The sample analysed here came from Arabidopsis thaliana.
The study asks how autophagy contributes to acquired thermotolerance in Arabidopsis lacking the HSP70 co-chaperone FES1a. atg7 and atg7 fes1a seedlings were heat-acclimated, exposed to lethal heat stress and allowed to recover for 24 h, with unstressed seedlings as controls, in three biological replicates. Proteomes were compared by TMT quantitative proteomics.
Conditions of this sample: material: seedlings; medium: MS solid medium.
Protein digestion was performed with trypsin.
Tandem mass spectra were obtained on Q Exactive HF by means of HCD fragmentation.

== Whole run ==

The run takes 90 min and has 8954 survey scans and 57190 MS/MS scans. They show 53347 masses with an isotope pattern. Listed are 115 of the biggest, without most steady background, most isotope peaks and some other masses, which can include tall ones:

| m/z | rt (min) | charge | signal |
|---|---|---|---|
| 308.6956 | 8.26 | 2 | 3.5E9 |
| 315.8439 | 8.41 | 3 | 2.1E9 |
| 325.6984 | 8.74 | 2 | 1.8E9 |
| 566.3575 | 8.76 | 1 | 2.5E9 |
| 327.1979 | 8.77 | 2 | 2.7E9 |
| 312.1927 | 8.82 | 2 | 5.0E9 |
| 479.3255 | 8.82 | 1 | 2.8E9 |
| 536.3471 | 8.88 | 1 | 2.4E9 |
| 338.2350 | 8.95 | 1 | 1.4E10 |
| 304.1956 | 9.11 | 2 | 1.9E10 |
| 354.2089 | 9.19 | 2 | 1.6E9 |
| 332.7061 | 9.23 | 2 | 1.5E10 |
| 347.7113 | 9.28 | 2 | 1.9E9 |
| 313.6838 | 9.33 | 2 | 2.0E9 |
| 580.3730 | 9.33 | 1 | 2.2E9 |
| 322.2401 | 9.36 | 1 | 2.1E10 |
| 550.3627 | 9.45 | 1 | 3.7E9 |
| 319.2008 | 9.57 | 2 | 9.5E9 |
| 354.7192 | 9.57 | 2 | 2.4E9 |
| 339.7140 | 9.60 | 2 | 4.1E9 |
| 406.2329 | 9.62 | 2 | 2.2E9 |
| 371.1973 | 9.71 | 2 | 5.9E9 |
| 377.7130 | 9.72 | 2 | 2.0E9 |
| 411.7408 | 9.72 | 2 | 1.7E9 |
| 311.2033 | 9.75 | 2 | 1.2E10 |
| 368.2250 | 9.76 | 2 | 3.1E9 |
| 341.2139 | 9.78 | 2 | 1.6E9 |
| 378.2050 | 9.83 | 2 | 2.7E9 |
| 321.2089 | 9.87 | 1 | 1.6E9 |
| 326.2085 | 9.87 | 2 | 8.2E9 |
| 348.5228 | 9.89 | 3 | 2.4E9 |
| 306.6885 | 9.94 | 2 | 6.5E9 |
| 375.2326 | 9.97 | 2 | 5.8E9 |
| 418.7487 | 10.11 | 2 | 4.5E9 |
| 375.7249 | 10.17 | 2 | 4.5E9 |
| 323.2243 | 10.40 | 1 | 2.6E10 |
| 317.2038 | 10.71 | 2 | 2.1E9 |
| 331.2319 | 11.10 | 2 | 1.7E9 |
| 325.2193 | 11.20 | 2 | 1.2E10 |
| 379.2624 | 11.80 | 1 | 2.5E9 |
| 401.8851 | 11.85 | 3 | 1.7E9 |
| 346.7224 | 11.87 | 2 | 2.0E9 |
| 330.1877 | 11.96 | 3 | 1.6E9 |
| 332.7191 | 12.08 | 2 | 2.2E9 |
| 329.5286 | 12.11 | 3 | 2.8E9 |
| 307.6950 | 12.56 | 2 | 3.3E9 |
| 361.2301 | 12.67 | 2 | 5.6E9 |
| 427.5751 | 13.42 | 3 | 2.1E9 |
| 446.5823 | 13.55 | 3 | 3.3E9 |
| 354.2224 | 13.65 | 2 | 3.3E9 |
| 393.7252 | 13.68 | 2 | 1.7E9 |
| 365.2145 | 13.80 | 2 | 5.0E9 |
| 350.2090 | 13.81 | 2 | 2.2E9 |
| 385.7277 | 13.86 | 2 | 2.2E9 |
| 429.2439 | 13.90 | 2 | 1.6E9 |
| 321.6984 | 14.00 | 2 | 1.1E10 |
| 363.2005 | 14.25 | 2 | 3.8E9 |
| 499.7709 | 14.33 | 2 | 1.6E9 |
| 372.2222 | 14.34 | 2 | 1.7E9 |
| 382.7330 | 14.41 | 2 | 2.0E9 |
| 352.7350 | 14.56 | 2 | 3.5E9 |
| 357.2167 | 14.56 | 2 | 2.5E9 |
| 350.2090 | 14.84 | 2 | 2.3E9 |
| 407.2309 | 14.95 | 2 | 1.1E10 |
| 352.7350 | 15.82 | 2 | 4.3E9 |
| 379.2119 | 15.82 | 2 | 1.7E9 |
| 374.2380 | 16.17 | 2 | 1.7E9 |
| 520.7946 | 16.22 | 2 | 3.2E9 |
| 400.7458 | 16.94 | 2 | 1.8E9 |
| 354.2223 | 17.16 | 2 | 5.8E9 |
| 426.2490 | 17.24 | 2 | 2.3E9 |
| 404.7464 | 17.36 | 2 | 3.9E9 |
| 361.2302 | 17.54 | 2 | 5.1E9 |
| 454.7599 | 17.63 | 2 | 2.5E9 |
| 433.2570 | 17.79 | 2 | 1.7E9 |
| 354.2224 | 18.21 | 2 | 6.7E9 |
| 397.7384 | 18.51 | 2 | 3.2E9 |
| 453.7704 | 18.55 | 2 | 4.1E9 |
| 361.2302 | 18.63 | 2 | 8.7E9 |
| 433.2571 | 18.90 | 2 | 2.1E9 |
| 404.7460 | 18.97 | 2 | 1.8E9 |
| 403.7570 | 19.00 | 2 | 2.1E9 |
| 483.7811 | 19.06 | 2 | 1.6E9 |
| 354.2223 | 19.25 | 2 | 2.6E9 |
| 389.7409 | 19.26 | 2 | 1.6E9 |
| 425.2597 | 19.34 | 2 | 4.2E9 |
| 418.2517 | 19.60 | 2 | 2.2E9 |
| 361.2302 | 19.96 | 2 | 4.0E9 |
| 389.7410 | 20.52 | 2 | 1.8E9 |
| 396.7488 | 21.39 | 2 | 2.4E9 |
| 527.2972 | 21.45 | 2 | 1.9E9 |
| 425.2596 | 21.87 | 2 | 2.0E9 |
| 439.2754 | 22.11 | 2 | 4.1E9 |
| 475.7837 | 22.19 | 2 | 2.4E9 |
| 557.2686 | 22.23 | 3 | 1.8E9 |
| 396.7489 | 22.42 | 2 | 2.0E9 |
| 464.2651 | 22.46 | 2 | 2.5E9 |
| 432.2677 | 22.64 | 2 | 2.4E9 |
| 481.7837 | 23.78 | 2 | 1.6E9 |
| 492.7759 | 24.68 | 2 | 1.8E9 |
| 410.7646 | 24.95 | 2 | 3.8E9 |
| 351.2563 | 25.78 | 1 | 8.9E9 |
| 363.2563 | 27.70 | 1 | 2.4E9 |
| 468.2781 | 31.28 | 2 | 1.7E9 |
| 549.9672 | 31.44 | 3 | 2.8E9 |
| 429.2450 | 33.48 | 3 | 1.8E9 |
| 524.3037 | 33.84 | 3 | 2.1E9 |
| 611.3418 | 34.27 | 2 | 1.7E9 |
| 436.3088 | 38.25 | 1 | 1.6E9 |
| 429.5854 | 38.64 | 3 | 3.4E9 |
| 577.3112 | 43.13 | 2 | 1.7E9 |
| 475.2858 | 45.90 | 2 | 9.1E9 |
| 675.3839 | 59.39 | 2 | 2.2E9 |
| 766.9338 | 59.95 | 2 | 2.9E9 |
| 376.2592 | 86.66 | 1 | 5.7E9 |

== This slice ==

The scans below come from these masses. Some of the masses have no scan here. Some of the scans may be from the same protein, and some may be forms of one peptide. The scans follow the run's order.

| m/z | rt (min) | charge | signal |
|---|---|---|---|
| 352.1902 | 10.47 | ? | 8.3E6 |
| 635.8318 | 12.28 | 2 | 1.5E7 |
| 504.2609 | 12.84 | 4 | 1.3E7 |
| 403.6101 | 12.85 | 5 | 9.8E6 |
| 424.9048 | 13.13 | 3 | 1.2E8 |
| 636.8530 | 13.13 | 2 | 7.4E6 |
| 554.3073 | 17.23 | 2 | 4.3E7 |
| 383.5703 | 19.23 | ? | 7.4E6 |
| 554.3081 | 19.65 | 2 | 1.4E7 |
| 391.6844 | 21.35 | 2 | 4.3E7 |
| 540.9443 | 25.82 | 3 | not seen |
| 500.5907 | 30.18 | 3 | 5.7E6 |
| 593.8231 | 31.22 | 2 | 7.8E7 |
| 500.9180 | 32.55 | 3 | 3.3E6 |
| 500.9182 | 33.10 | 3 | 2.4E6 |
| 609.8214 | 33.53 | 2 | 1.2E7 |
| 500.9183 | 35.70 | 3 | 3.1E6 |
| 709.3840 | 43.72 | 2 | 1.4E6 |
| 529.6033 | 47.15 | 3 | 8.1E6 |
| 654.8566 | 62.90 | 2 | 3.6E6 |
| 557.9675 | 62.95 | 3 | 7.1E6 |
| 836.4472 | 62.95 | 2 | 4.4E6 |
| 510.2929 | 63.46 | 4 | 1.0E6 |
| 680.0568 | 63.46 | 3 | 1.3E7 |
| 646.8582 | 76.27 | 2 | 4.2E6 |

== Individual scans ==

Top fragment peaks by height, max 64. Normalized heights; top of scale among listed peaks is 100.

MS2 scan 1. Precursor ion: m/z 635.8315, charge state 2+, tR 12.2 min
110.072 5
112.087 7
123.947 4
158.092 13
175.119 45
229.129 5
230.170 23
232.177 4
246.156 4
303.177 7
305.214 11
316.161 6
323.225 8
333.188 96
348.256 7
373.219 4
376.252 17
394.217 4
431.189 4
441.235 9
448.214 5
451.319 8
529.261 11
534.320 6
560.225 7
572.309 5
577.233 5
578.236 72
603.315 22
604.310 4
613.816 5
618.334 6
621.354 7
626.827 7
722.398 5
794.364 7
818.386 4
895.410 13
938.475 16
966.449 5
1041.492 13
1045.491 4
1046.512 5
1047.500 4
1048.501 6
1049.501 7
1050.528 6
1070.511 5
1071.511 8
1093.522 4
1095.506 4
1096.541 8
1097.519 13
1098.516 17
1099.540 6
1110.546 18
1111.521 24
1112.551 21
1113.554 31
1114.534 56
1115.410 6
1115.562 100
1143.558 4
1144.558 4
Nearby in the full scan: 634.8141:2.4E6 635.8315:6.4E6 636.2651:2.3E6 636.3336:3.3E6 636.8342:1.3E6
Fragment annotation:
175.119  y1 +R
246.156  y2 +A
333.188  y3 +S
448.214  y4 +D
794.364  y8
895.410  y9 +T
376.252  b1 +[TMTpro]-A
534.320  b3 +TG
621.354  b4 +S
722.398  b5 +T
938.475  b7 +TD
1096.541  b9 +SA
158.092  y1-NH3
229.129  y2-NH3
316.161  y3-NH3
431.189  y4-NH3
348.256  a1
626.827  precursor-H2O++
112.087  immonium R-NH3
305.214  tag ion
Best candidate: [TMTpro]-ATGSTTDSAR (confidence 99%)
Source protein: At2g36290 (At2g36290, Q84VY8)

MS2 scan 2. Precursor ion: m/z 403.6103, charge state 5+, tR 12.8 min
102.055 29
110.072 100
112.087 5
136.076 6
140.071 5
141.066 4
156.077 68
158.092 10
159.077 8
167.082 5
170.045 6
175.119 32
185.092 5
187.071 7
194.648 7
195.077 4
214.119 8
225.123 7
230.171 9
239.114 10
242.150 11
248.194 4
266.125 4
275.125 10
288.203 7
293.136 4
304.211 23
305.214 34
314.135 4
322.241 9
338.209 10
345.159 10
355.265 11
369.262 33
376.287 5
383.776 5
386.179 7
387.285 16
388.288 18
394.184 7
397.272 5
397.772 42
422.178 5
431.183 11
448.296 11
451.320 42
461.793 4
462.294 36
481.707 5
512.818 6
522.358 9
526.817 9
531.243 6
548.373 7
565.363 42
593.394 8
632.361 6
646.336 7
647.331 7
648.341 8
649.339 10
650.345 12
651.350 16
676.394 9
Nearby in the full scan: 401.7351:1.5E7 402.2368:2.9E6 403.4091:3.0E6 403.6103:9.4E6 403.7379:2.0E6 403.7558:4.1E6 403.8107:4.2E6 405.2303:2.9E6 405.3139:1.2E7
Fragment annotation:
156.077  y1 +H
293.136  y2 +H
394.184  y3 +T
531.243  y4 +H
266.125  y4++
345.159  y6++ +GT
431.183  y8++ +GD
481.707  y9++ +T
369.262  b1++ +[TMTpro]-K[TMTpro]
397.772  b2++ +G
462.294  b3++ +E
526.817  b4++ +E
275.125  y2-H2O
422.178  y8-H2O++
102.055  immonium E
110.072  immonium H
305.214  tag ion
Best candidate: [TMTpro]-K[TMTpro]GEETGDGTHTHH (confidence 99%)
Source protein: NADH dehydrogenase [ubiquinone] iron-sulfur protein 5-B (At3g62790, Q9LZI6)

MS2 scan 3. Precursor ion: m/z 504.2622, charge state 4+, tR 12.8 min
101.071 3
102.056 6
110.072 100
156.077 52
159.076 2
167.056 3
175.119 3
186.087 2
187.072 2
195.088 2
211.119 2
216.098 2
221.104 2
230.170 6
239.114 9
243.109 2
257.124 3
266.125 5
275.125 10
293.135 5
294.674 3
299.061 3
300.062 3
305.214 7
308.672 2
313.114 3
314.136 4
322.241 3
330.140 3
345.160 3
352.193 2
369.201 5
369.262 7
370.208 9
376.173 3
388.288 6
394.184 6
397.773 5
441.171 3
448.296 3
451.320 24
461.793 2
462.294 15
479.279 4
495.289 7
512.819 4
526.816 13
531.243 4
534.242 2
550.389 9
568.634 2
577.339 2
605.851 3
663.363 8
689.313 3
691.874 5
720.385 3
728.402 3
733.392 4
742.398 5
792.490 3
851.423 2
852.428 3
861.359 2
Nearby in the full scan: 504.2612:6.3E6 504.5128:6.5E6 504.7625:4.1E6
Same neutral mass as scan 2, in a different charge state and at about the same time. Recurring here: that scan's b3++, b4++, y1, y2, y3, y4, y4++ and y6++.
Fragment annotation:
156.077  y1 +H
293.135  y2 +H
394.184  y3 +T
531.243  y4 +H
266.125  y4++
689.313  y6 +GT
345.160  y6++
861.359  y8 +GD
369.262  b1++ +[TMTpro]-K[TMTpro]
397.773  b2++ +G
462.294  b3++ +E
526.816  b4++ +E
577.339  b5++ +T
605.851  b6++ +G
663.363  b7++ +D
691.874  b8++ +G
742.398  b9++ +T
275.125  y2-H2O
376.173  y3-H2O
733.392  b9-H2O++
159.076  int TG
187.072  int GE
211.119  int TH-CO
221.104  int TH-H2O
239.114  int TH
102.056  immonium E
110.072  immonium H
305.214  tag ion
Best candidate: [TMTpro]-K[TMTpro]GEETGDGTHTHH (confidence 99%)
Source protein: NADH dehydrogenase [ubiquinone] iron-sulfur protein 5-B (At3g62790, Q9LZI6)

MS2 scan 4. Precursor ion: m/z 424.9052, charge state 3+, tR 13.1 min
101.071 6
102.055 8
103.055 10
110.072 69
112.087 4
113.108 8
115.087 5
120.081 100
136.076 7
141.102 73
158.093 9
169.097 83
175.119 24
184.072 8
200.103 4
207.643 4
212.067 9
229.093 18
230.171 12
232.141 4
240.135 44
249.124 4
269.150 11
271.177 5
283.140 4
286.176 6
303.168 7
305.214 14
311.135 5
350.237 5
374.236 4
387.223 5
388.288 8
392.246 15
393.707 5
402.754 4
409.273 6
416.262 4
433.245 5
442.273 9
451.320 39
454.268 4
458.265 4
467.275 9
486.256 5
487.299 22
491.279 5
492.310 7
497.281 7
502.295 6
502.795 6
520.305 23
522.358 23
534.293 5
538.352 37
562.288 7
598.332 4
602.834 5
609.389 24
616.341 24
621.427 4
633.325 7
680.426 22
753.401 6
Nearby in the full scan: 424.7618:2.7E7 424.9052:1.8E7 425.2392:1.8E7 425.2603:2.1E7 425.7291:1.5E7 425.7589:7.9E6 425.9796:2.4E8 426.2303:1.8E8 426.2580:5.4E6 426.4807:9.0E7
Fragment annotation:
175.119  y1 +R
416.262  y3 +QI
487.299  y4 +A
616.341  y5 +E
753.401  y6 +H
392.246  b1 +[TMTpro]-S
520.305  b2 +Q
393.707  b4++ +HE
158.093  y1-NH3
271.177  y2-NH3
598.332  y5-H2O
502.295  b2-H2O
492.310  a2
101.071  immonium Q
102.055  immonium E
110.072  immonium H
112.087  immonium R-NH3
305.214  tag ion
Best candidate: [TMTpro]-SQHEAQIR (confidence 99%)
Source protein: At2g36290 (At2g36290, Q84VY8)

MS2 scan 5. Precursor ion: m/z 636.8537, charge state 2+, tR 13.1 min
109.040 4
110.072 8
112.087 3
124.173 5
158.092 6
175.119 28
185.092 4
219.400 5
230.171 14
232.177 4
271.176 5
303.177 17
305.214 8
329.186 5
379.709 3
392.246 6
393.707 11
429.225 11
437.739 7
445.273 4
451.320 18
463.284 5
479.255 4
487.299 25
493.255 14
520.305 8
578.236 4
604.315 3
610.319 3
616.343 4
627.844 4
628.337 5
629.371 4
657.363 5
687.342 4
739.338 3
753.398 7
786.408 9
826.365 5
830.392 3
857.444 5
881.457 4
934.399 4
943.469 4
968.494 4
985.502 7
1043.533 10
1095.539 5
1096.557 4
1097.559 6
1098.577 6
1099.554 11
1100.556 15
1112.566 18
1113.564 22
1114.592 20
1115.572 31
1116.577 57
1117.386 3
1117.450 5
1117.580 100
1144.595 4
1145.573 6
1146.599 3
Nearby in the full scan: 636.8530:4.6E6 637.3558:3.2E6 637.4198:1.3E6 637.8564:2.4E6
Same neutral mass as scan 4, at another charge and at about the same time. Recurring here: that scan's b1, b2, b4++, y1, y4, y5 and y6.
Fragment annotation:
175.119  y1 +R
487.299  y4 +AQI
616.343  y5 +E
753.398  y6 +H
881.457  y7 +Q
392.246  b1 +[TMTpro]-S
520.305  b2 +Q
657.363  b3 +H
786.408  b4 +E
393.707  b4++
857.444  b5 +A
429.225  b5++
985.502  b6 +Q
493.255  b6++
1098.577  b7 +I
158.092  y1-NH3
271.176  y2-NH3
629.371  a3
627.844  precursor-H2O++
628.337  precursor-NH3++
110.072  immonium H
112.087  immonium R-NH3
305.214  tag ion
Best candidate: [TMTpro]-SQHEAQIR (confidence 99%)
Source protein: At2g36290 (At2g36290, Q84VY8)

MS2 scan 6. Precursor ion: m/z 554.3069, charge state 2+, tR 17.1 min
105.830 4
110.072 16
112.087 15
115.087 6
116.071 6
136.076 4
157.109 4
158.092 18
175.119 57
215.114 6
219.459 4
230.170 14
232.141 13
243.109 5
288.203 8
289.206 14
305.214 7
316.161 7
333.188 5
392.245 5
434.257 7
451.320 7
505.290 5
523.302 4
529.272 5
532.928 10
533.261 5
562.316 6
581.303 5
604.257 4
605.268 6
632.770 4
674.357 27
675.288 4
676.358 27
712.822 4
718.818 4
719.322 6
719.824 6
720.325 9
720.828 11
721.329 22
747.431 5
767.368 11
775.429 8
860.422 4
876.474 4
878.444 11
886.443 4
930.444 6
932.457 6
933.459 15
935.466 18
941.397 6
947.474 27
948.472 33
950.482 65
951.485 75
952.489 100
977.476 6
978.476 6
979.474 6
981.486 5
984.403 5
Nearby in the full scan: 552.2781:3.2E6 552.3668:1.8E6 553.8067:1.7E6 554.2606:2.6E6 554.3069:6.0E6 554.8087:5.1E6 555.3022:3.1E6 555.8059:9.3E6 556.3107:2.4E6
Fragment annotation:
175.119  y1 +R
232.141  y2 +G
333.188  y3 +T
674.357  y7
434.257  b1 +[TMTpro]-E
505.290  b2 +A
562.316  b3 +G
676.358  b4 +N
775.429  b5 +V
876.474  b6 +T
157.109  y1-H2O
158.092  y1-NH3
215.114  y2-NH3
316.161  y3-NH3
529.272  y5-NH3
747.431  a5
243.109  int AGN
112.087  immonium R-NH3
305.214  tag ion
Best candidate: [TMTpro]-EAGNVTGR (confidence 99%)
Source protein: Protein KINESIN LIGHT CHAIN-RELATED 3 (KLCR3, F4HSX9)

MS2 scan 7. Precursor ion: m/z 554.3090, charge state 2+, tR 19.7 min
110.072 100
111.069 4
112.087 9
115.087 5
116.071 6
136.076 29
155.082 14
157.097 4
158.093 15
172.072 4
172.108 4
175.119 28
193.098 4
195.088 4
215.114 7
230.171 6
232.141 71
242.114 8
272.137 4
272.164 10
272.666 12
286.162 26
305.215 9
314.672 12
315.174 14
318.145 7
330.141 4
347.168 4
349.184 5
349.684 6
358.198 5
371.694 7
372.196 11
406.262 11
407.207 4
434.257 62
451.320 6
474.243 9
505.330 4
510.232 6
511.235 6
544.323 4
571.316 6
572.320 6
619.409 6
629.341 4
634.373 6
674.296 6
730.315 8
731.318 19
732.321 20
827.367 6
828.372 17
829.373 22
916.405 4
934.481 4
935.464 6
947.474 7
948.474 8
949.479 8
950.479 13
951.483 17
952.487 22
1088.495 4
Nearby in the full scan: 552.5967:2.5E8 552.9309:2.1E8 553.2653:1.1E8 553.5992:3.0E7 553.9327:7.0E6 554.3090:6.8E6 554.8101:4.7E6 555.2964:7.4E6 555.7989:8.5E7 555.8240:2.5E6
Fragment annotation:
175.119  y1 +R
474.243  y4 +ANN
505.330  b2 +[TMTpro]-SL
634.373  b3 +E
158.093  y1-NH3
272.137  y2-NH3
349.684  y6-H2O++
112.087  immonium R-NH3
305.215  tag ion
Best candidate: [TMTpro]-SLEANNR (confidence 85%)
Source protein: hypothetical protein (At3g07640, A0A384LJJ6)

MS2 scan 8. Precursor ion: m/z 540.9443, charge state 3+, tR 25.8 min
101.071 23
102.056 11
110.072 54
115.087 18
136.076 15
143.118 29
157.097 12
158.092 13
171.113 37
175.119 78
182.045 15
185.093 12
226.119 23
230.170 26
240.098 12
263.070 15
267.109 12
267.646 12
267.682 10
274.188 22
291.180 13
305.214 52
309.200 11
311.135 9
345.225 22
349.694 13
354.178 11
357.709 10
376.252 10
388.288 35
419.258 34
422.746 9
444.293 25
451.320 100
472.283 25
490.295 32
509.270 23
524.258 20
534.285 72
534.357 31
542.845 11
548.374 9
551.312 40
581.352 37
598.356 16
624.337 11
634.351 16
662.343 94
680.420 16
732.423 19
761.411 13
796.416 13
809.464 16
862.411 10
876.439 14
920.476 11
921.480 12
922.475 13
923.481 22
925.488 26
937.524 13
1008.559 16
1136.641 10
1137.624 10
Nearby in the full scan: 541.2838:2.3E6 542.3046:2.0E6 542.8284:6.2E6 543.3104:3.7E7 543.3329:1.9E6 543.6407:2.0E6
Fragment annotation:
451.320  y1 +K[TMTpro]
598.356  y2 +M[Oxidation]
419.258  b1 +[TMTpro]-N
534.285  b2 +D
662.343  b3 +Q
761.411  b4 +V
876.439  b5 +D
534.357  y2-CH4SO
796.416  y4-CH4SO
634.351  a3
101.071  immonium Q
305.214  tag ion
Best candidate: [TMTpro]-NDQVDM[Oxidation]M[Oxidation]K[TMTpro] (confidence 99%)
Source protein: Nucleic acid-binding, OB-fold-like protein (At1g10590, Q9XIJ0)

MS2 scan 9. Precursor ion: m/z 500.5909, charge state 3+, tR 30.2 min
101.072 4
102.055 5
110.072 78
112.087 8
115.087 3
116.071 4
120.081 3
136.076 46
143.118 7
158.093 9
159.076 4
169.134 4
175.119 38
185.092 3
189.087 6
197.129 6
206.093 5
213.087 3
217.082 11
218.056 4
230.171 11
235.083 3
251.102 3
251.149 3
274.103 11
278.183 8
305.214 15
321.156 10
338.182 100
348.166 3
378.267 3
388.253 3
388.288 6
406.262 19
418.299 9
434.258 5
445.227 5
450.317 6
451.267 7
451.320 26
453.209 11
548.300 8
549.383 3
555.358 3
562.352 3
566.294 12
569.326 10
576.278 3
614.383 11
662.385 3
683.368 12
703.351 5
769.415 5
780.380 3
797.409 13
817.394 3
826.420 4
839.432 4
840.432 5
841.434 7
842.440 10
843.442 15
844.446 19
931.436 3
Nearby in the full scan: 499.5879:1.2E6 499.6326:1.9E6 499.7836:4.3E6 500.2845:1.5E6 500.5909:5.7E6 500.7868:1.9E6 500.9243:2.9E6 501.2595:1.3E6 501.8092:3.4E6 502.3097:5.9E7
Fragment annotation:
175.119  y1 +R
338.182  y2 +Y
453.209  y3 +D
566.294  y4 +L
703.351  y5 +H
817.394  y6 +N
931.436  y7 +N
406.262  b1 +[TMTpro]-T
569.326  b2 +Y
683.368  b3 +N
797.409  b4 +N
158.093  y1-NH3
321.156  y2-NH3
780.380  b4-NH3
378.267  a1
769.415  a4
251.149  int HL
110.072  immonium H
112.087  immonium R-NH3
136.076  immonium Y
305.214  tag ion
Best candidate: [TMTpro]-TYNNHLDYR (confidence 99%)
Source protein: 1,4-alpha-glucan-branching enzyme 2-2, chloroplastic/amyloplastic (SBE2.2, Q9LZS3)

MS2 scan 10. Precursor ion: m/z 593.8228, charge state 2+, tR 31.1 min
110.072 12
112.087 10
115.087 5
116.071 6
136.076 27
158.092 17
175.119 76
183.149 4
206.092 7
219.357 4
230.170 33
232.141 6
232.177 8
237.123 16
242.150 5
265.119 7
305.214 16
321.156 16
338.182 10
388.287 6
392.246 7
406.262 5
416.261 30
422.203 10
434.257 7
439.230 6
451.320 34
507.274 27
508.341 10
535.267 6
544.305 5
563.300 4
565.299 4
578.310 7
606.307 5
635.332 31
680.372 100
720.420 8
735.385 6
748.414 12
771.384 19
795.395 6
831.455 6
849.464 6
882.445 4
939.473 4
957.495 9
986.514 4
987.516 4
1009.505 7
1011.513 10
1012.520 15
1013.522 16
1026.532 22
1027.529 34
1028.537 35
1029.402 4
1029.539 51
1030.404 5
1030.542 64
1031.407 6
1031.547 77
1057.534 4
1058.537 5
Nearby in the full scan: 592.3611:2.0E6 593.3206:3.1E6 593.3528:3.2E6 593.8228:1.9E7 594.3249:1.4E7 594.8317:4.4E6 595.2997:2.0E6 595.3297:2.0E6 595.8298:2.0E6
Fragment annotation:
175.119  y1 +R
338.182  y2 +Y
439.230  y3 +T
680.372  y6 +AGI
795.395  y7 +D
392.246  b1 +[TMTpro]-S
507.274  b2 +D
578.310  b3 +A
635.332  b4 +G
748.414  b5 +I
849.464  b6 +T
1012.520  b7 +Y
158.092  y1-NH3
321.156  y2-NH3
422.203  y3-NH3
831.455  b6-H2O
720.420  a5
242.150  int AGI
112.087  immonium R-NH3
136.076  immonium Y
305.214  tag ion
1013.522  b7 M+1
Best candidate: [TMTpro]-SDAGITYR (confidence 99%)
Source protein: 1,4-alpha-glucan-branching enzyme 2-2, chloroplastic/amyloplastic (SBE2.2, Q9LZS3)

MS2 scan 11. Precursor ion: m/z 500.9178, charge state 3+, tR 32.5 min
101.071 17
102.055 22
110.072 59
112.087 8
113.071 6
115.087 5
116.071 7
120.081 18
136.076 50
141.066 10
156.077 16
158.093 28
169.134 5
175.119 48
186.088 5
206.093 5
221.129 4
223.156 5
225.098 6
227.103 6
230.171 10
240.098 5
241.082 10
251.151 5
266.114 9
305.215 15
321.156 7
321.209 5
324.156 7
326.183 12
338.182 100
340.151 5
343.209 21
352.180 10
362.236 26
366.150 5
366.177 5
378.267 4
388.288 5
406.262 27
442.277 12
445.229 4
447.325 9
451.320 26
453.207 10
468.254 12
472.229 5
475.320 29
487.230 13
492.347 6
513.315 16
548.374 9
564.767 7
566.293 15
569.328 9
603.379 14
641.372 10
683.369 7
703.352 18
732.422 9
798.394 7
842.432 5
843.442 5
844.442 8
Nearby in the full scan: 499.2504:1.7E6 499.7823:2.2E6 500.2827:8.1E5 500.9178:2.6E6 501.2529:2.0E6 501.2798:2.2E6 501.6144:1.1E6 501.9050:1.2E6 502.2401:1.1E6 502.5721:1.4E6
Compared with scan 9, the neutral mass is about 0.98 Da heavier. Recurring here: scan 9's b1, b2, b3, y1, y2, y3, y4 and y5. Shifted by that mass: that scan's b4 to 798.394.
Fragment annotation:
175.119  y1 +R
338.182  y2 +Y
453.207  y3 +D
566.293  y4 +L
703.352  y5 +H
352.180  y5++
406.262  b1 +[TMTpro]-T
569.328  b2 +Y
683.369  b3 +N
798.394  b4 +N[Deamidated]
158.093  y1-NH3
321.156  y2-NH3
378.267  a1
223.156  int HL-CO
251.151  int HL
366.177  int N[Deamidated]HL
110.072  immonium H
112.087  immonium R-NH3
136.076  immonium Y
305.215  tag ion
Best candidate: [TMTpro]-TYNN[Deamidated]HLDYR (confidence 95%)
Source protein: 1,4-alpha-glucan-branching enzyme 2-2, chloroplastic/amyloplastic (SBE2.2, Q9LZS3)

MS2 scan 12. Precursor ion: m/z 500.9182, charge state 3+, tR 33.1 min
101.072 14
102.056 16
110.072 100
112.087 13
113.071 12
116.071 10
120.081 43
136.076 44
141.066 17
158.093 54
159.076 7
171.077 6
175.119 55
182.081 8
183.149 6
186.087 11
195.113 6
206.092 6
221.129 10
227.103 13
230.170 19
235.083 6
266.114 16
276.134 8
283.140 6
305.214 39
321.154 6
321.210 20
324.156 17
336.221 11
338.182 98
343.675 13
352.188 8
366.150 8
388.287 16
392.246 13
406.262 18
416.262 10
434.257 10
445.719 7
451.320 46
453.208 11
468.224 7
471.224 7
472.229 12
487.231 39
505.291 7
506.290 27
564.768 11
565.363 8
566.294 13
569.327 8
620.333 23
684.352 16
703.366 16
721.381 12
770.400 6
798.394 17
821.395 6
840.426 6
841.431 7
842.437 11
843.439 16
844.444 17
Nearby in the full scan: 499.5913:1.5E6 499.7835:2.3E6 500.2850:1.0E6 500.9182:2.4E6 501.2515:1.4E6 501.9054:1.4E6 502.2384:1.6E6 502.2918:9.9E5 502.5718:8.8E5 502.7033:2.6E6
Same precursor as scan 11. A modification may sit on another residue here, which would move the fragments between the two sites. The peaks in common include that scan's b1, b2, b4, y1, y2, y3 and y4.
Fragment annotation:
175.119  y1 +R
338.182  y2 +Y
453.208  y3 +D
566.294  y4 +L
406.262  b1 +[TMTpro]-T
569.327  b2 +Y
684.352  b3 +N[Deamidated]
798.394  b4 +N
158.093  y1-NH3
321.154  y2-NH3
770.400  a4
110.072  immonium H
112.087  immonium R-NH3
136.076  immonium Y
305.214  tag ion
Best candidate: [TMTpro]-TYN[Deamidated]NHLDYR (confidence 98%)
Source protein: 1,4-alpha-glucan-branching enzyme 2-2, chloroplastic/amyloplastic (SBE2.2, Q9LZS3)

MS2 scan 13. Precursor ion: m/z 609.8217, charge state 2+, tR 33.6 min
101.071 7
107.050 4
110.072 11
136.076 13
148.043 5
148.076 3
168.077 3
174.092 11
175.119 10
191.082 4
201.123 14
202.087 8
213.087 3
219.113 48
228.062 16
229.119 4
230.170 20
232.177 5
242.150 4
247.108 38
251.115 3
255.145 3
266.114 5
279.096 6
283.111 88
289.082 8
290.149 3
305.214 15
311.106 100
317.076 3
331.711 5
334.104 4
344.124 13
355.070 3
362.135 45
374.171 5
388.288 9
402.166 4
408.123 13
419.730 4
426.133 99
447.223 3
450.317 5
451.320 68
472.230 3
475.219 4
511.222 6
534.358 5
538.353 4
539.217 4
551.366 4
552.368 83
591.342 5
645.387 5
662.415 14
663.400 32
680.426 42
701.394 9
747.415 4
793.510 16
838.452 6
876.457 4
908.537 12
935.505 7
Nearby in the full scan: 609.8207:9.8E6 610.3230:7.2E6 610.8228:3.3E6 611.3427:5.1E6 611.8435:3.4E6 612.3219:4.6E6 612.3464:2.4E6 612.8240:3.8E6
Fragment annotation:
451.320  y1 +K[TMTpro]
552.368  y2 +T
680.426  y3 +Q
793.510  y4 +I
908.537  y5 +D
311.106  b2 +M[Oxidation]Y
426.133  b3 +D
539.217  b4 +I
534.358  y2-H2O
662.415  y3-H2O
663.400  y3-NH3
247.108  b2-CH4SO
362.135  b3-CH4SO
408.123  b3-H2O
475.219  b4-CH4SO
283.111  a2
511.222  a4
201.123  int DI-CO
229.119  int DI
242.150  int IQ
279.096  int YD
101.071  immonium Q
136.076  immonium Y
305.214  tag ion
Best candidate: M[Oxidation]YDIQTK[TMTpro] (confidence 99%)
Source protein: Large ribosomal subunit protein uL23z (RPL23AA, Q8LD46) (or a close relative)

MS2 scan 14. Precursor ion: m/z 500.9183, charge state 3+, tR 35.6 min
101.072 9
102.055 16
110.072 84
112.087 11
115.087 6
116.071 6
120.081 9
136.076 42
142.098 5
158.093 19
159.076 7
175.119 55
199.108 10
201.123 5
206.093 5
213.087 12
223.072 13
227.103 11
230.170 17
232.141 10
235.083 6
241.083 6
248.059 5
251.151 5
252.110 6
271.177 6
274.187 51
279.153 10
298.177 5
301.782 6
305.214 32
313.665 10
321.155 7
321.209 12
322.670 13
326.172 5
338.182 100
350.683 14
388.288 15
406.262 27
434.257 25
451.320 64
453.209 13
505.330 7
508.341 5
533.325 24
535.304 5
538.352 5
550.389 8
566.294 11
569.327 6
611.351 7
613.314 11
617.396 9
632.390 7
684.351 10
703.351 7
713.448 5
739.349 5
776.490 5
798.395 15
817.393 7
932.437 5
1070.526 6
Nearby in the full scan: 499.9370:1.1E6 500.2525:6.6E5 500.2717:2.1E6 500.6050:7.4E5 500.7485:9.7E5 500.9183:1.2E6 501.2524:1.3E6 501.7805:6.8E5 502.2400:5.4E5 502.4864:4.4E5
The same precursor as scan 12, but 2 min later. Shared peaks include scan 12's b1, b2, b3, b4, y1, y2, y3 and y4.
Fragment annotation:
175.119  y1 +R
338.182  y2 +Y
453.209  y3 +D
566.294  y4 +L
703.351  y5 +H
817.393  y6 +N
406.262  b1 +[TMTpro]-T
569.327  b2 +Y
684.351  b3 +N[Deamidated]
798.395  b4 +N
158.093  y1-NH3
321.155  y2-NH3
251.151  int HL
252.110  int NH
110.072  immonium H
112.087  immonium R-NH3
136.076  immonium Y
305.214  tag ion
Best candidate: [TMTpro]-TYN[Deamidated]NHLDYR (confidence 98%)
Source protein: 1,4-alpha-glucan-branching enzyme 2-2, chloroplastic/amyloplastic (SBE2.2, Q9LZS3)

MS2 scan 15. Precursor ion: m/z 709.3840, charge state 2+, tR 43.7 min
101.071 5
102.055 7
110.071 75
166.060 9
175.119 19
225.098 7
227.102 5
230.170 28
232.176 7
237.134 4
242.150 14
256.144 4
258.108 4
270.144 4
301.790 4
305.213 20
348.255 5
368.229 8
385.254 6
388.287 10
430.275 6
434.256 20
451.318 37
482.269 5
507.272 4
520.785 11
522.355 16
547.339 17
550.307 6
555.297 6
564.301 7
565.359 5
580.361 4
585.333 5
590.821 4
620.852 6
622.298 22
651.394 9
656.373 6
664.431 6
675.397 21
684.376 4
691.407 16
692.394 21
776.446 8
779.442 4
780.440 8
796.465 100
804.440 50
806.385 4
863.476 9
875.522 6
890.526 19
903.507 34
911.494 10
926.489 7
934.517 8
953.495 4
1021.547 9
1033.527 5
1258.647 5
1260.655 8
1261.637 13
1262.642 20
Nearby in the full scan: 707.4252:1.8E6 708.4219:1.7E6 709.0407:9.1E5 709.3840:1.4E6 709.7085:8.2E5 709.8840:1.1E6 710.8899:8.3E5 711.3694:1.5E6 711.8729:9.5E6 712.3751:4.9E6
Fragment annotation:
175.119  y1 +R
385.254  y3 +PI
796.465  y7
911.494  y8 +D
507.272  b2 +[TMTpro]-SD
622.298  b3 +D
806.385  b5 +PS
368.229  y3-NH3
482.269  y4-NH3
779.442  y7-NH3
305.213  tag ion
Best candidate: [TMTpro]-SDDPSLNPIR (confidence 99%)
Source protein: Probable gamma-secretase subunit PEN-2 (At5g09310, Q9FY84)
Likely also present: [TMTpro]-ELQEVHSAM[Oxidation]EEAK[TMTpro] (3+), giving y1 451.318, y2 522.355, b2 547.339, y3 651.394, b3 675.397, y4 780.440, b4 804.440, b5 903.507

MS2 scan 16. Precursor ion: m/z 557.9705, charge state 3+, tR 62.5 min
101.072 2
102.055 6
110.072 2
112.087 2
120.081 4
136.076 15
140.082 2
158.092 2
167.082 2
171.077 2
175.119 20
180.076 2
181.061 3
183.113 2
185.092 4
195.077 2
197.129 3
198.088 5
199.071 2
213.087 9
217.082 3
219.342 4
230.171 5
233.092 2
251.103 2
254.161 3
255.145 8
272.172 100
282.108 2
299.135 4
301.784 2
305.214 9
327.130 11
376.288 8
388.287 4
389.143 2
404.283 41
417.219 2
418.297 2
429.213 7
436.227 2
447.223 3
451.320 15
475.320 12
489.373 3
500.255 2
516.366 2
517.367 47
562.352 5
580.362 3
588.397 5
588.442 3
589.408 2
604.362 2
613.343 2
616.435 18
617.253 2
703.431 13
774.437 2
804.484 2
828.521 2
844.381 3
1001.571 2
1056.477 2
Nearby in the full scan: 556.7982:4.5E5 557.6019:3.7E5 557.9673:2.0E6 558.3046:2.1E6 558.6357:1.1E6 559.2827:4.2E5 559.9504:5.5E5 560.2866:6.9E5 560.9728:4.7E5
Fragment annotation:
175.119  y1 +R
272.172  y2 +P
617.253  y5 +DDD
844.381  y7 +NL
404.283  b1 +[TMTpro]-V
517.367  b2 +L
616.435  b3 +V
828.521  b5 +PD
158.092  y1-NH3
254.161  y2-H2O
255.145  y2-NH3
376.288  a1
489.373  a2
588.442  a3
185.092  int PD-CO
197.129  int VP
213.087  int PD
327.130  int PDN
112.087  immonium R-NH3
305.214  tag ion
Best candidate: [TMTpro]-VLVPDNLDDDPR (confidence 90%)
Source protein: 1,4-alpha-glucan-branching enzyme 2-2, chloroplastic/amyloplastic (SBE2.2, Q9LZS3)

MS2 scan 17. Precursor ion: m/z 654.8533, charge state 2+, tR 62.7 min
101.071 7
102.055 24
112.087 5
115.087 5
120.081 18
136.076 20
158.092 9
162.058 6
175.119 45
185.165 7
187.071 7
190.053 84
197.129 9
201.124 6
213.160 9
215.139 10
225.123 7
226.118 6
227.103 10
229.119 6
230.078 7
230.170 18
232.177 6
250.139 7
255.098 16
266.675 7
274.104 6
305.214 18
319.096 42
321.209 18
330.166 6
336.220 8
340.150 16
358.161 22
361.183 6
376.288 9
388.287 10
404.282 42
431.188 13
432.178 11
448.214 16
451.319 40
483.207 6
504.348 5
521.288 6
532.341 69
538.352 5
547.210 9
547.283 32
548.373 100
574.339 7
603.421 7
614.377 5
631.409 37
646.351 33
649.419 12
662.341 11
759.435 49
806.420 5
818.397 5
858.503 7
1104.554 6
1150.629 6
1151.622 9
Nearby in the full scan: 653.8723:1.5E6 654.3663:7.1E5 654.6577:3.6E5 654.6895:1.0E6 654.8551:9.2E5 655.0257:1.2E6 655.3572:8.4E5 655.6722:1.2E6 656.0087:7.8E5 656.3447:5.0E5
Fragment annotation:
451.319  y1 +K[TMTpro]
548.373  y2 +P
649.419  y3 +T
190.053  b1 +[Acetyl]-M[Oxidation]
319.096  b2 +E
432.178  b3 +L
547.210  b4 +D
631.409  y3-H2O
255.098  b2-CH4SO
483.207  b4-CH4SO
162.058  a1
330.166  int DLT
340.150  int ELD-H2O
358.161  int ELD
102.055  immonium E
305.214  tag ion
Best candidate: [Acetyl]-M[Oxidation]ELDLTPK[TMTpro] (confidence 99%)
Source protein: hypothetical protein (AT9943_LOCUS613, A0A7G2DV64)
Likely also present: [TMTpro]-VQVENDNVLVVSGER (3+), giving y1 175.119, y3 361.183, y4 448.214, b2 532.341, y5 547.283, y6 646.351, y7 759.435, y8 858.503

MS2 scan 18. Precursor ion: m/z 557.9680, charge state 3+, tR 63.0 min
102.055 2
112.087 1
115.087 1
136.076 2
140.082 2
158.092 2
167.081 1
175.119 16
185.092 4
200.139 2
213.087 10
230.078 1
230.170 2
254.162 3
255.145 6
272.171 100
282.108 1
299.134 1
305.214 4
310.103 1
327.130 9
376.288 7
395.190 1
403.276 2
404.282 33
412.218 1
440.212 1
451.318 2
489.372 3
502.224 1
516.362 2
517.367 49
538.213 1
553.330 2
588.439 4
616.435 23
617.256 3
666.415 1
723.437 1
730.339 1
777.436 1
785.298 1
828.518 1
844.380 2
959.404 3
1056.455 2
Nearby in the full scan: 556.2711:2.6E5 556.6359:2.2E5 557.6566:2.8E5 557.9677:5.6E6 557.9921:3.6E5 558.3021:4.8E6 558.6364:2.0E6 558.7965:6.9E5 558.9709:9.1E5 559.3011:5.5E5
Same precursor as scan 16. Recurring here: that scan's b1, b2, b3, b5, y1, y2, y5 and y7.
Fragment annotation:
175.119  y1 +R
272.171  y2 +P
502.224  y4 +DD
617.256  y5 +D
730.339  y6 +L
844.380  y7 +N
959.404  y8 +D
1056.455  y9 +P
404.282  b1 +[TMTpro]-V
517.367  b2 +L
616.435  b3 +V
828.518  b5 +PD
158.092  y1-NH3
254.162  y2-H2O
255.145  y2-NH3
376.288  a1
489.372  a2
588.439  a3
185.092  int PD-CO
213.087  int PD
230.078  int DN
327.130  int PDN
440.212  int PDNL
112.087  immonium R-NH3
305.214  tag ion
Best candidate: [TMTpro]-VLVPDNLDDDPR (confidence 99%)
Source protein: 1,4-alpha-glucan-branching enzyme 2-2, chloroplastic/amyloplastic (SBE2.2, Q9LZS3)

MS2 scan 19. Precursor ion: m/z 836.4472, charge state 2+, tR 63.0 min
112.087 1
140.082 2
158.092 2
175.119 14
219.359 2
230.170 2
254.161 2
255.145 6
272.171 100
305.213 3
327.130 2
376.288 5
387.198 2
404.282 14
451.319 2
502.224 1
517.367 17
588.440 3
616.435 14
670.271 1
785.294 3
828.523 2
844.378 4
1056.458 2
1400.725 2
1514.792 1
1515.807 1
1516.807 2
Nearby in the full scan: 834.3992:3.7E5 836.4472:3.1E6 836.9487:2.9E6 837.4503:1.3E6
The same neutral mass as scan 18, at another charge and at about the same time. The peaks in common include scan 18's b1, b2, b3, y1, y2, y4, y7 and y9.
Fragment annotation:
175.119  y1 +R
272.171  y2 +P
387.198  y3 +D
502.224  y4 +D
844.378  y7 +NLD
1056.458  y9 +PD
404.282  b1 +[TMTpro]-V
517.367  b2 +L
616.435  b3 +V
1400.725  b10
158.092  y1-NH3
254.161  y2-H2O
255.145  y2-NH3
376.288  a1
588.440  a3
327.130  int PDN
670.271  int PDNLDD
112.087  immonium R-NH3
305.213  tag ion
Best candidate: [TMTpro]-VLVPDNLDDDPR (confidence 99%)
Source protein: 1,4-alpha-glucan-branching enzyme 2-2, chloroplastic/amyloplastic (SBE2.2, Q9LZS3)

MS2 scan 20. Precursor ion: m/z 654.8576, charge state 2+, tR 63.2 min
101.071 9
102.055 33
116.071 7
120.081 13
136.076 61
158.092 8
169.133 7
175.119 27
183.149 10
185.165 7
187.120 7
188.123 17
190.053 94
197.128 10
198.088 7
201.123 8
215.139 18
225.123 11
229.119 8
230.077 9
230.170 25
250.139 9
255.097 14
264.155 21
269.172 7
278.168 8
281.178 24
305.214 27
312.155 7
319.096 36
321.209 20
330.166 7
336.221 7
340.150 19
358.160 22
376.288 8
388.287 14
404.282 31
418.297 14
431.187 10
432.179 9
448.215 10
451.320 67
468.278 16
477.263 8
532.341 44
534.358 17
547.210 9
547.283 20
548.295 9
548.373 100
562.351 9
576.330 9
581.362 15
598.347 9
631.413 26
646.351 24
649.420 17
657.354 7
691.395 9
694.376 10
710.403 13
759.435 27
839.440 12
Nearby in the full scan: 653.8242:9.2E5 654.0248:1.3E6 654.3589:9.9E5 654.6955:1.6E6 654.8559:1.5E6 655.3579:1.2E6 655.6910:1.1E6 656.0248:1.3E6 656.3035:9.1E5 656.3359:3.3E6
Same precursor as scan 17. The peaks in common include that scan's b1, b2, b3, b4, y1, y2 and y3.
Fragment annotation:
451.320  y1 +K[TMTpro]
548.373  y2 +P
649.420  y3 +T
190.053  b1 +[Acetyl]-M[Oxidation]
319.096  b2 +E
432.179  b3 +L
547.210  b4 +D
631.413  y3-H2O
255.097  b2-CH4SO
312.155  int DLT-H2O
330.166  int DLT
340.150  int ELD-H2O
358.160  int ELD
102.055  immonium E
305.214  tag ion
Best candidate: [Acetyl]-M[Oxidation]ELDLTPK[TMTpro] (confidence 99%)
Source protein: hypothetical protein (AT9943_LOCUS613, A0A7G2DV64)
Likely also present: [TMTpro]-VQVENDNVLVVSGER (3+), giving y1 175.119, y4 448.215, b2 532.341, y5 547.283, y6 646.351, y7 759.435

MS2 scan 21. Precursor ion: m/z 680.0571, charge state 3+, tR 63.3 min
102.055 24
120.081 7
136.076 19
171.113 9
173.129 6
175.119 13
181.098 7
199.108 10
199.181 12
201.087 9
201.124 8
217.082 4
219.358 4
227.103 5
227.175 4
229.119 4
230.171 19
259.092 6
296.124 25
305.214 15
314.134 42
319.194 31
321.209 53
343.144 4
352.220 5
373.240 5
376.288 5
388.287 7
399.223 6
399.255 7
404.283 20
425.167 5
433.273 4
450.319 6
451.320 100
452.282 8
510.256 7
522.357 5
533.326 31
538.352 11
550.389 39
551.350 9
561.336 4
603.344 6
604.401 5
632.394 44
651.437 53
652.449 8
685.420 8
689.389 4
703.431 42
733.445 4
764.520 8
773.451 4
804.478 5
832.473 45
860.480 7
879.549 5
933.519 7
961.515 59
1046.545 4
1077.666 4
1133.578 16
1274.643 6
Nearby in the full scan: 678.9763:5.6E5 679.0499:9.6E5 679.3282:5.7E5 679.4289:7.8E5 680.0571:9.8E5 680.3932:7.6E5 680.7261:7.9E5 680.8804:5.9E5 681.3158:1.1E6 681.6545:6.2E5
Fragment annotation:
451.320  y1 +K[TMTpro]
550.389  y2 +V
651.437  y3 +T
764.520  y4 +I
879.549  y5 +D
404.283  b1 +[TMTpro]-V
533.326  b2 +E
632.394  b3 +V
703.431  b4 +A
832.473  b5 +E
961.515  b6 +E
1274.643  b9 +PTD
685.420  b4-H2O
376.288  a1
604.401  a3
804.478  a5
933.519  a6
171.113  int VA
173.129  int TV-CO
181.098  int PT-H2O
199.108  int PT
201.087  int AE
201.124  int TV
217.082  int TD
227.103  int EP
229.119  int EV
259.092  int EE
296.124  int PTD-H2O
314.134  int PTD
102.055  immonium E
305.214  tag ion
Best candidate: [TMTpro]-VEVAEEPTDITVK[TMTpro] (confidence 99%)
Source protein: Nucleic acid-binding, OB-fold-like protein (At1g10590, Q9XIJ0)

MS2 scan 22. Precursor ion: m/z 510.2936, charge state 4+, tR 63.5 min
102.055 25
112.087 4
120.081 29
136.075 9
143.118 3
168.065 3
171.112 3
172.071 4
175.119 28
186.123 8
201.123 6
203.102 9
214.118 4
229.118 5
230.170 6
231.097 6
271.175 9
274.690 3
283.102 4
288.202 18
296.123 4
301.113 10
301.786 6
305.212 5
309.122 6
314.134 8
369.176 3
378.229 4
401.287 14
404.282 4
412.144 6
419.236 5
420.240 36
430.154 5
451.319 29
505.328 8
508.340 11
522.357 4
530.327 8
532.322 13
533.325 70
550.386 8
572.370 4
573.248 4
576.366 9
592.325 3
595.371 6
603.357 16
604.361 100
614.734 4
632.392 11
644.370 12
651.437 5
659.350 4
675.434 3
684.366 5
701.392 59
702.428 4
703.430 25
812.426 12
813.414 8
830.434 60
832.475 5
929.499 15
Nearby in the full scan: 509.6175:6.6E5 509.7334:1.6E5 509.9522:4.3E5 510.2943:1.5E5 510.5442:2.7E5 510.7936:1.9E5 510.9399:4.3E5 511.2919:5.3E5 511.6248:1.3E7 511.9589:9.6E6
The same neutral mass as scan 21, at another charge and at about the same time. Recurring here: scan 21's b1, b2, b3, b4, b5, y1, y2 and y3.
Fragment annotation:
451.319  y1 +K[TMTpro]
550.386  y2 +V
651.437  y3 +T
404.282  b1 +[TMTpro]-V
533.325  b2 +E
632.392  b3 +V
703.430  b4 +A
832.475  b5 +E
530.327  y7-H2O++
505.328  a2
675.434  a4
296.123  int PTD-H2O
314.134  int PTD
102.055  immonium E
305.212  tag ion
Best candidate: [TMTpro]-VEVAEEPTDITVK[TMTpro] (confidence 99%)
Source protein: Nucleic acid-binding, OB-fold-like protein (At1g10590, Q9XIJ0)

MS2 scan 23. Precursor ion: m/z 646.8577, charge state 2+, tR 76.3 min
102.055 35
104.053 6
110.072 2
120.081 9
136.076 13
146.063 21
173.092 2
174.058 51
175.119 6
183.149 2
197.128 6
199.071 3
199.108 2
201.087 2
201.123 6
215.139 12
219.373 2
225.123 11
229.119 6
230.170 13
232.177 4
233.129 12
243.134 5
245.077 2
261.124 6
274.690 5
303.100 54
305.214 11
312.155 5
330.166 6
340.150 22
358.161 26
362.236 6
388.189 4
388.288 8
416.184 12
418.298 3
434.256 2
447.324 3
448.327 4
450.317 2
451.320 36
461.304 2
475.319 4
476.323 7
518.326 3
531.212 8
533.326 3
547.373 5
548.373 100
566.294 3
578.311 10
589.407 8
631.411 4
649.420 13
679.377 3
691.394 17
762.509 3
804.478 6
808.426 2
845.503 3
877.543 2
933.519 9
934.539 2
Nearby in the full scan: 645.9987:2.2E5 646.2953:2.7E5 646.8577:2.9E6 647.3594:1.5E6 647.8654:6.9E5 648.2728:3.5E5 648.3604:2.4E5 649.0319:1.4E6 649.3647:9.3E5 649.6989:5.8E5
Relative to scan 17, the neutral mass is about 15.99 Da lighter. The peaks in common include that scan's y1, y2 and y3. Moved by the same mass: scan 17's b1 to 174.058, b2 to 303.100, b3 to 416.184, b4 to 531.212.
Fragment annotation:
451.320  y1 +K[TMTpro]
548.373  y2 +P
649.420  y3 +T
762.509  y4 +L
174.058  b1 +[Acetyl]-M
303.100  b2 +E
416.184  b3 +L
531.212  b4 +D
631.411  y3-H2O
146.063  a1
388.189  a3
197.128  int LT-H2O
199.108  int TP
201.123  int LD-CO
215.139  int LT
225.123  int EL-H2O
229.119  int LD
243.134  int EL
312.155  int DLT-H2O
330.166  int DLT
340.150  int ELD-H2O
358.161  int ELD
102.055  immonium E
104.053  immonium M
305.214  tag ion
Best candidate: [Acetyl]-MELDLTPK[TMTpro] (confidence 99%)
Source protein: hypothetical protein (AT9943_LOCUS613, A0A7G2DV64)

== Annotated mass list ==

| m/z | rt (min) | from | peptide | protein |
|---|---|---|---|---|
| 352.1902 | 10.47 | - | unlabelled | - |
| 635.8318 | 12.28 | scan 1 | [TMTpro]-ATGSTTDSAR | At2g36290 (Q84VY8) |
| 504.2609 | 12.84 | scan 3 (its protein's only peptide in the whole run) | [TMTpro]-K[TMTpro]GEETGDGTHTHH | At3g62790 (rests on one peptide) |
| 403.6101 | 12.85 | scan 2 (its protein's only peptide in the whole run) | [TMTpro]-K[TMTpro]GEETGDGTHTHH | At3g62790 (rests on one peptide) |
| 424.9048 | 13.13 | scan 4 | [TMTpro]-SQHEAQIR | At2g36290 (Q84VY8) |
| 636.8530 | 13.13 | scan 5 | [TMTpro]-SQHEAQIR | At2g36290 (Q84VY8) |
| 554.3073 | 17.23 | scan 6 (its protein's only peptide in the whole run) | [TMTpro]-EAGNVTGR | KLCR3 (rests on one peptide) |
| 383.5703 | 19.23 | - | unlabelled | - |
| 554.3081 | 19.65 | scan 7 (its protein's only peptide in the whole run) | [TMTpro]-SLEANNR | hypothetical protein (A0A384LJJ6) (rests on one peptide) |
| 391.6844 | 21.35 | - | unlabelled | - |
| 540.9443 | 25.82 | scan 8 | [TMTpro]-NDQVDM[Oxidation]M[Oxidation]K[TMTpro] | Nucleic acid-binding, OB-fold-like protein (Q9XIJ0) |
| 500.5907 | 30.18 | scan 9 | [TMTpro]-TYNNHLDYR | SBE2.2 |
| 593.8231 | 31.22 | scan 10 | [TMTpro]-SDAGITYR | SBE2.2 |
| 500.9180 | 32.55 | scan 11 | [TMTpro]-TYNN[Deamidated]HLDYR | SBE2.2 |
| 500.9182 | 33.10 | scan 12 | [TMTpro]-TYN[Deamidated]NHLDYR | SBE2.2 |
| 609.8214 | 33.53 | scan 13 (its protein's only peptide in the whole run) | M[Oxidation]YDIQTK[TMTpro] | RPL23AA (or a close relative) (rests on one peptide) |
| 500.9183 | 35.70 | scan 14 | [TMTpro]-TYN[Deamidated]NHLDYR | SBE2.2 |
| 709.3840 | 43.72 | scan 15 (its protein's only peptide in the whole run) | [TMTpro]-SDDPSLNPIR | At5g09310 (rests on one peptide) |
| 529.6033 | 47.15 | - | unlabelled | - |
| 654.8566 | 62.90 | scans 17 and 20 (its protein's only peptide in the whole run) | [Acetyl]-M[Oxidation]ELDLTPK[TMTpro] | hypothetical protein (A0A7G2DV64) (rests on one peptide) |
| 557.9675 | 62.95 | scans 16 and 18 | [TMTpro]-VLVPDNLDDDPR | SBE2.2 |
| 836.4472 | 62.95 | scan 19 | [TMTpro]-VLVPDNLDDDPR | SBE2.2 |
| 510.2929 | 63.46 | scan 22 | [TMTpro]-VEVAEEPTDITVK[TMTpro] | Nucleic acid-binding, OB-fold-like protein (Q9XIJ0) |
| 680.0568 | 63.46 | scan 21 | [TMTpro]-VEVAEEPTDITVK[TMTpro] | Nucleic acid-binding, OB-fold-like protein (Q9XIJ0) |
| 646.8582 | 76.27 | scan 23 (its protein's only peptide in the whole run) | [Acetyl]-MELDLTPK[TMTpro] | hypothetical protein (A0A7G2DV64) (rests on one peptide) |

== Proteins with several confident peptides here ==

- Scans 1, 4 and 5: 2 peptides of At2g36290 (At2g36290, Q84VY8). These scans cover residues 28-37 and 286-293 of its 390 residues.
- Scans 8, 21 and 22: 2 peptides of Nucleic acid-binding, OB-fold-like protein (At1g10590, Q9XIJ0). These scans cover residues 88-95 and 124-136 of its 153 residues.
- Scans 9, 10, 11, 12, 14, 16, 18 and 19: 3 peptides of 1,4-alpha-glucan-branching enzyme 2-2, chloroplastic/amyloplastic (SBE2.2, Q9LZS3). These scans cover residues 66-77, 134-142 and 175-182 of its 805 residues.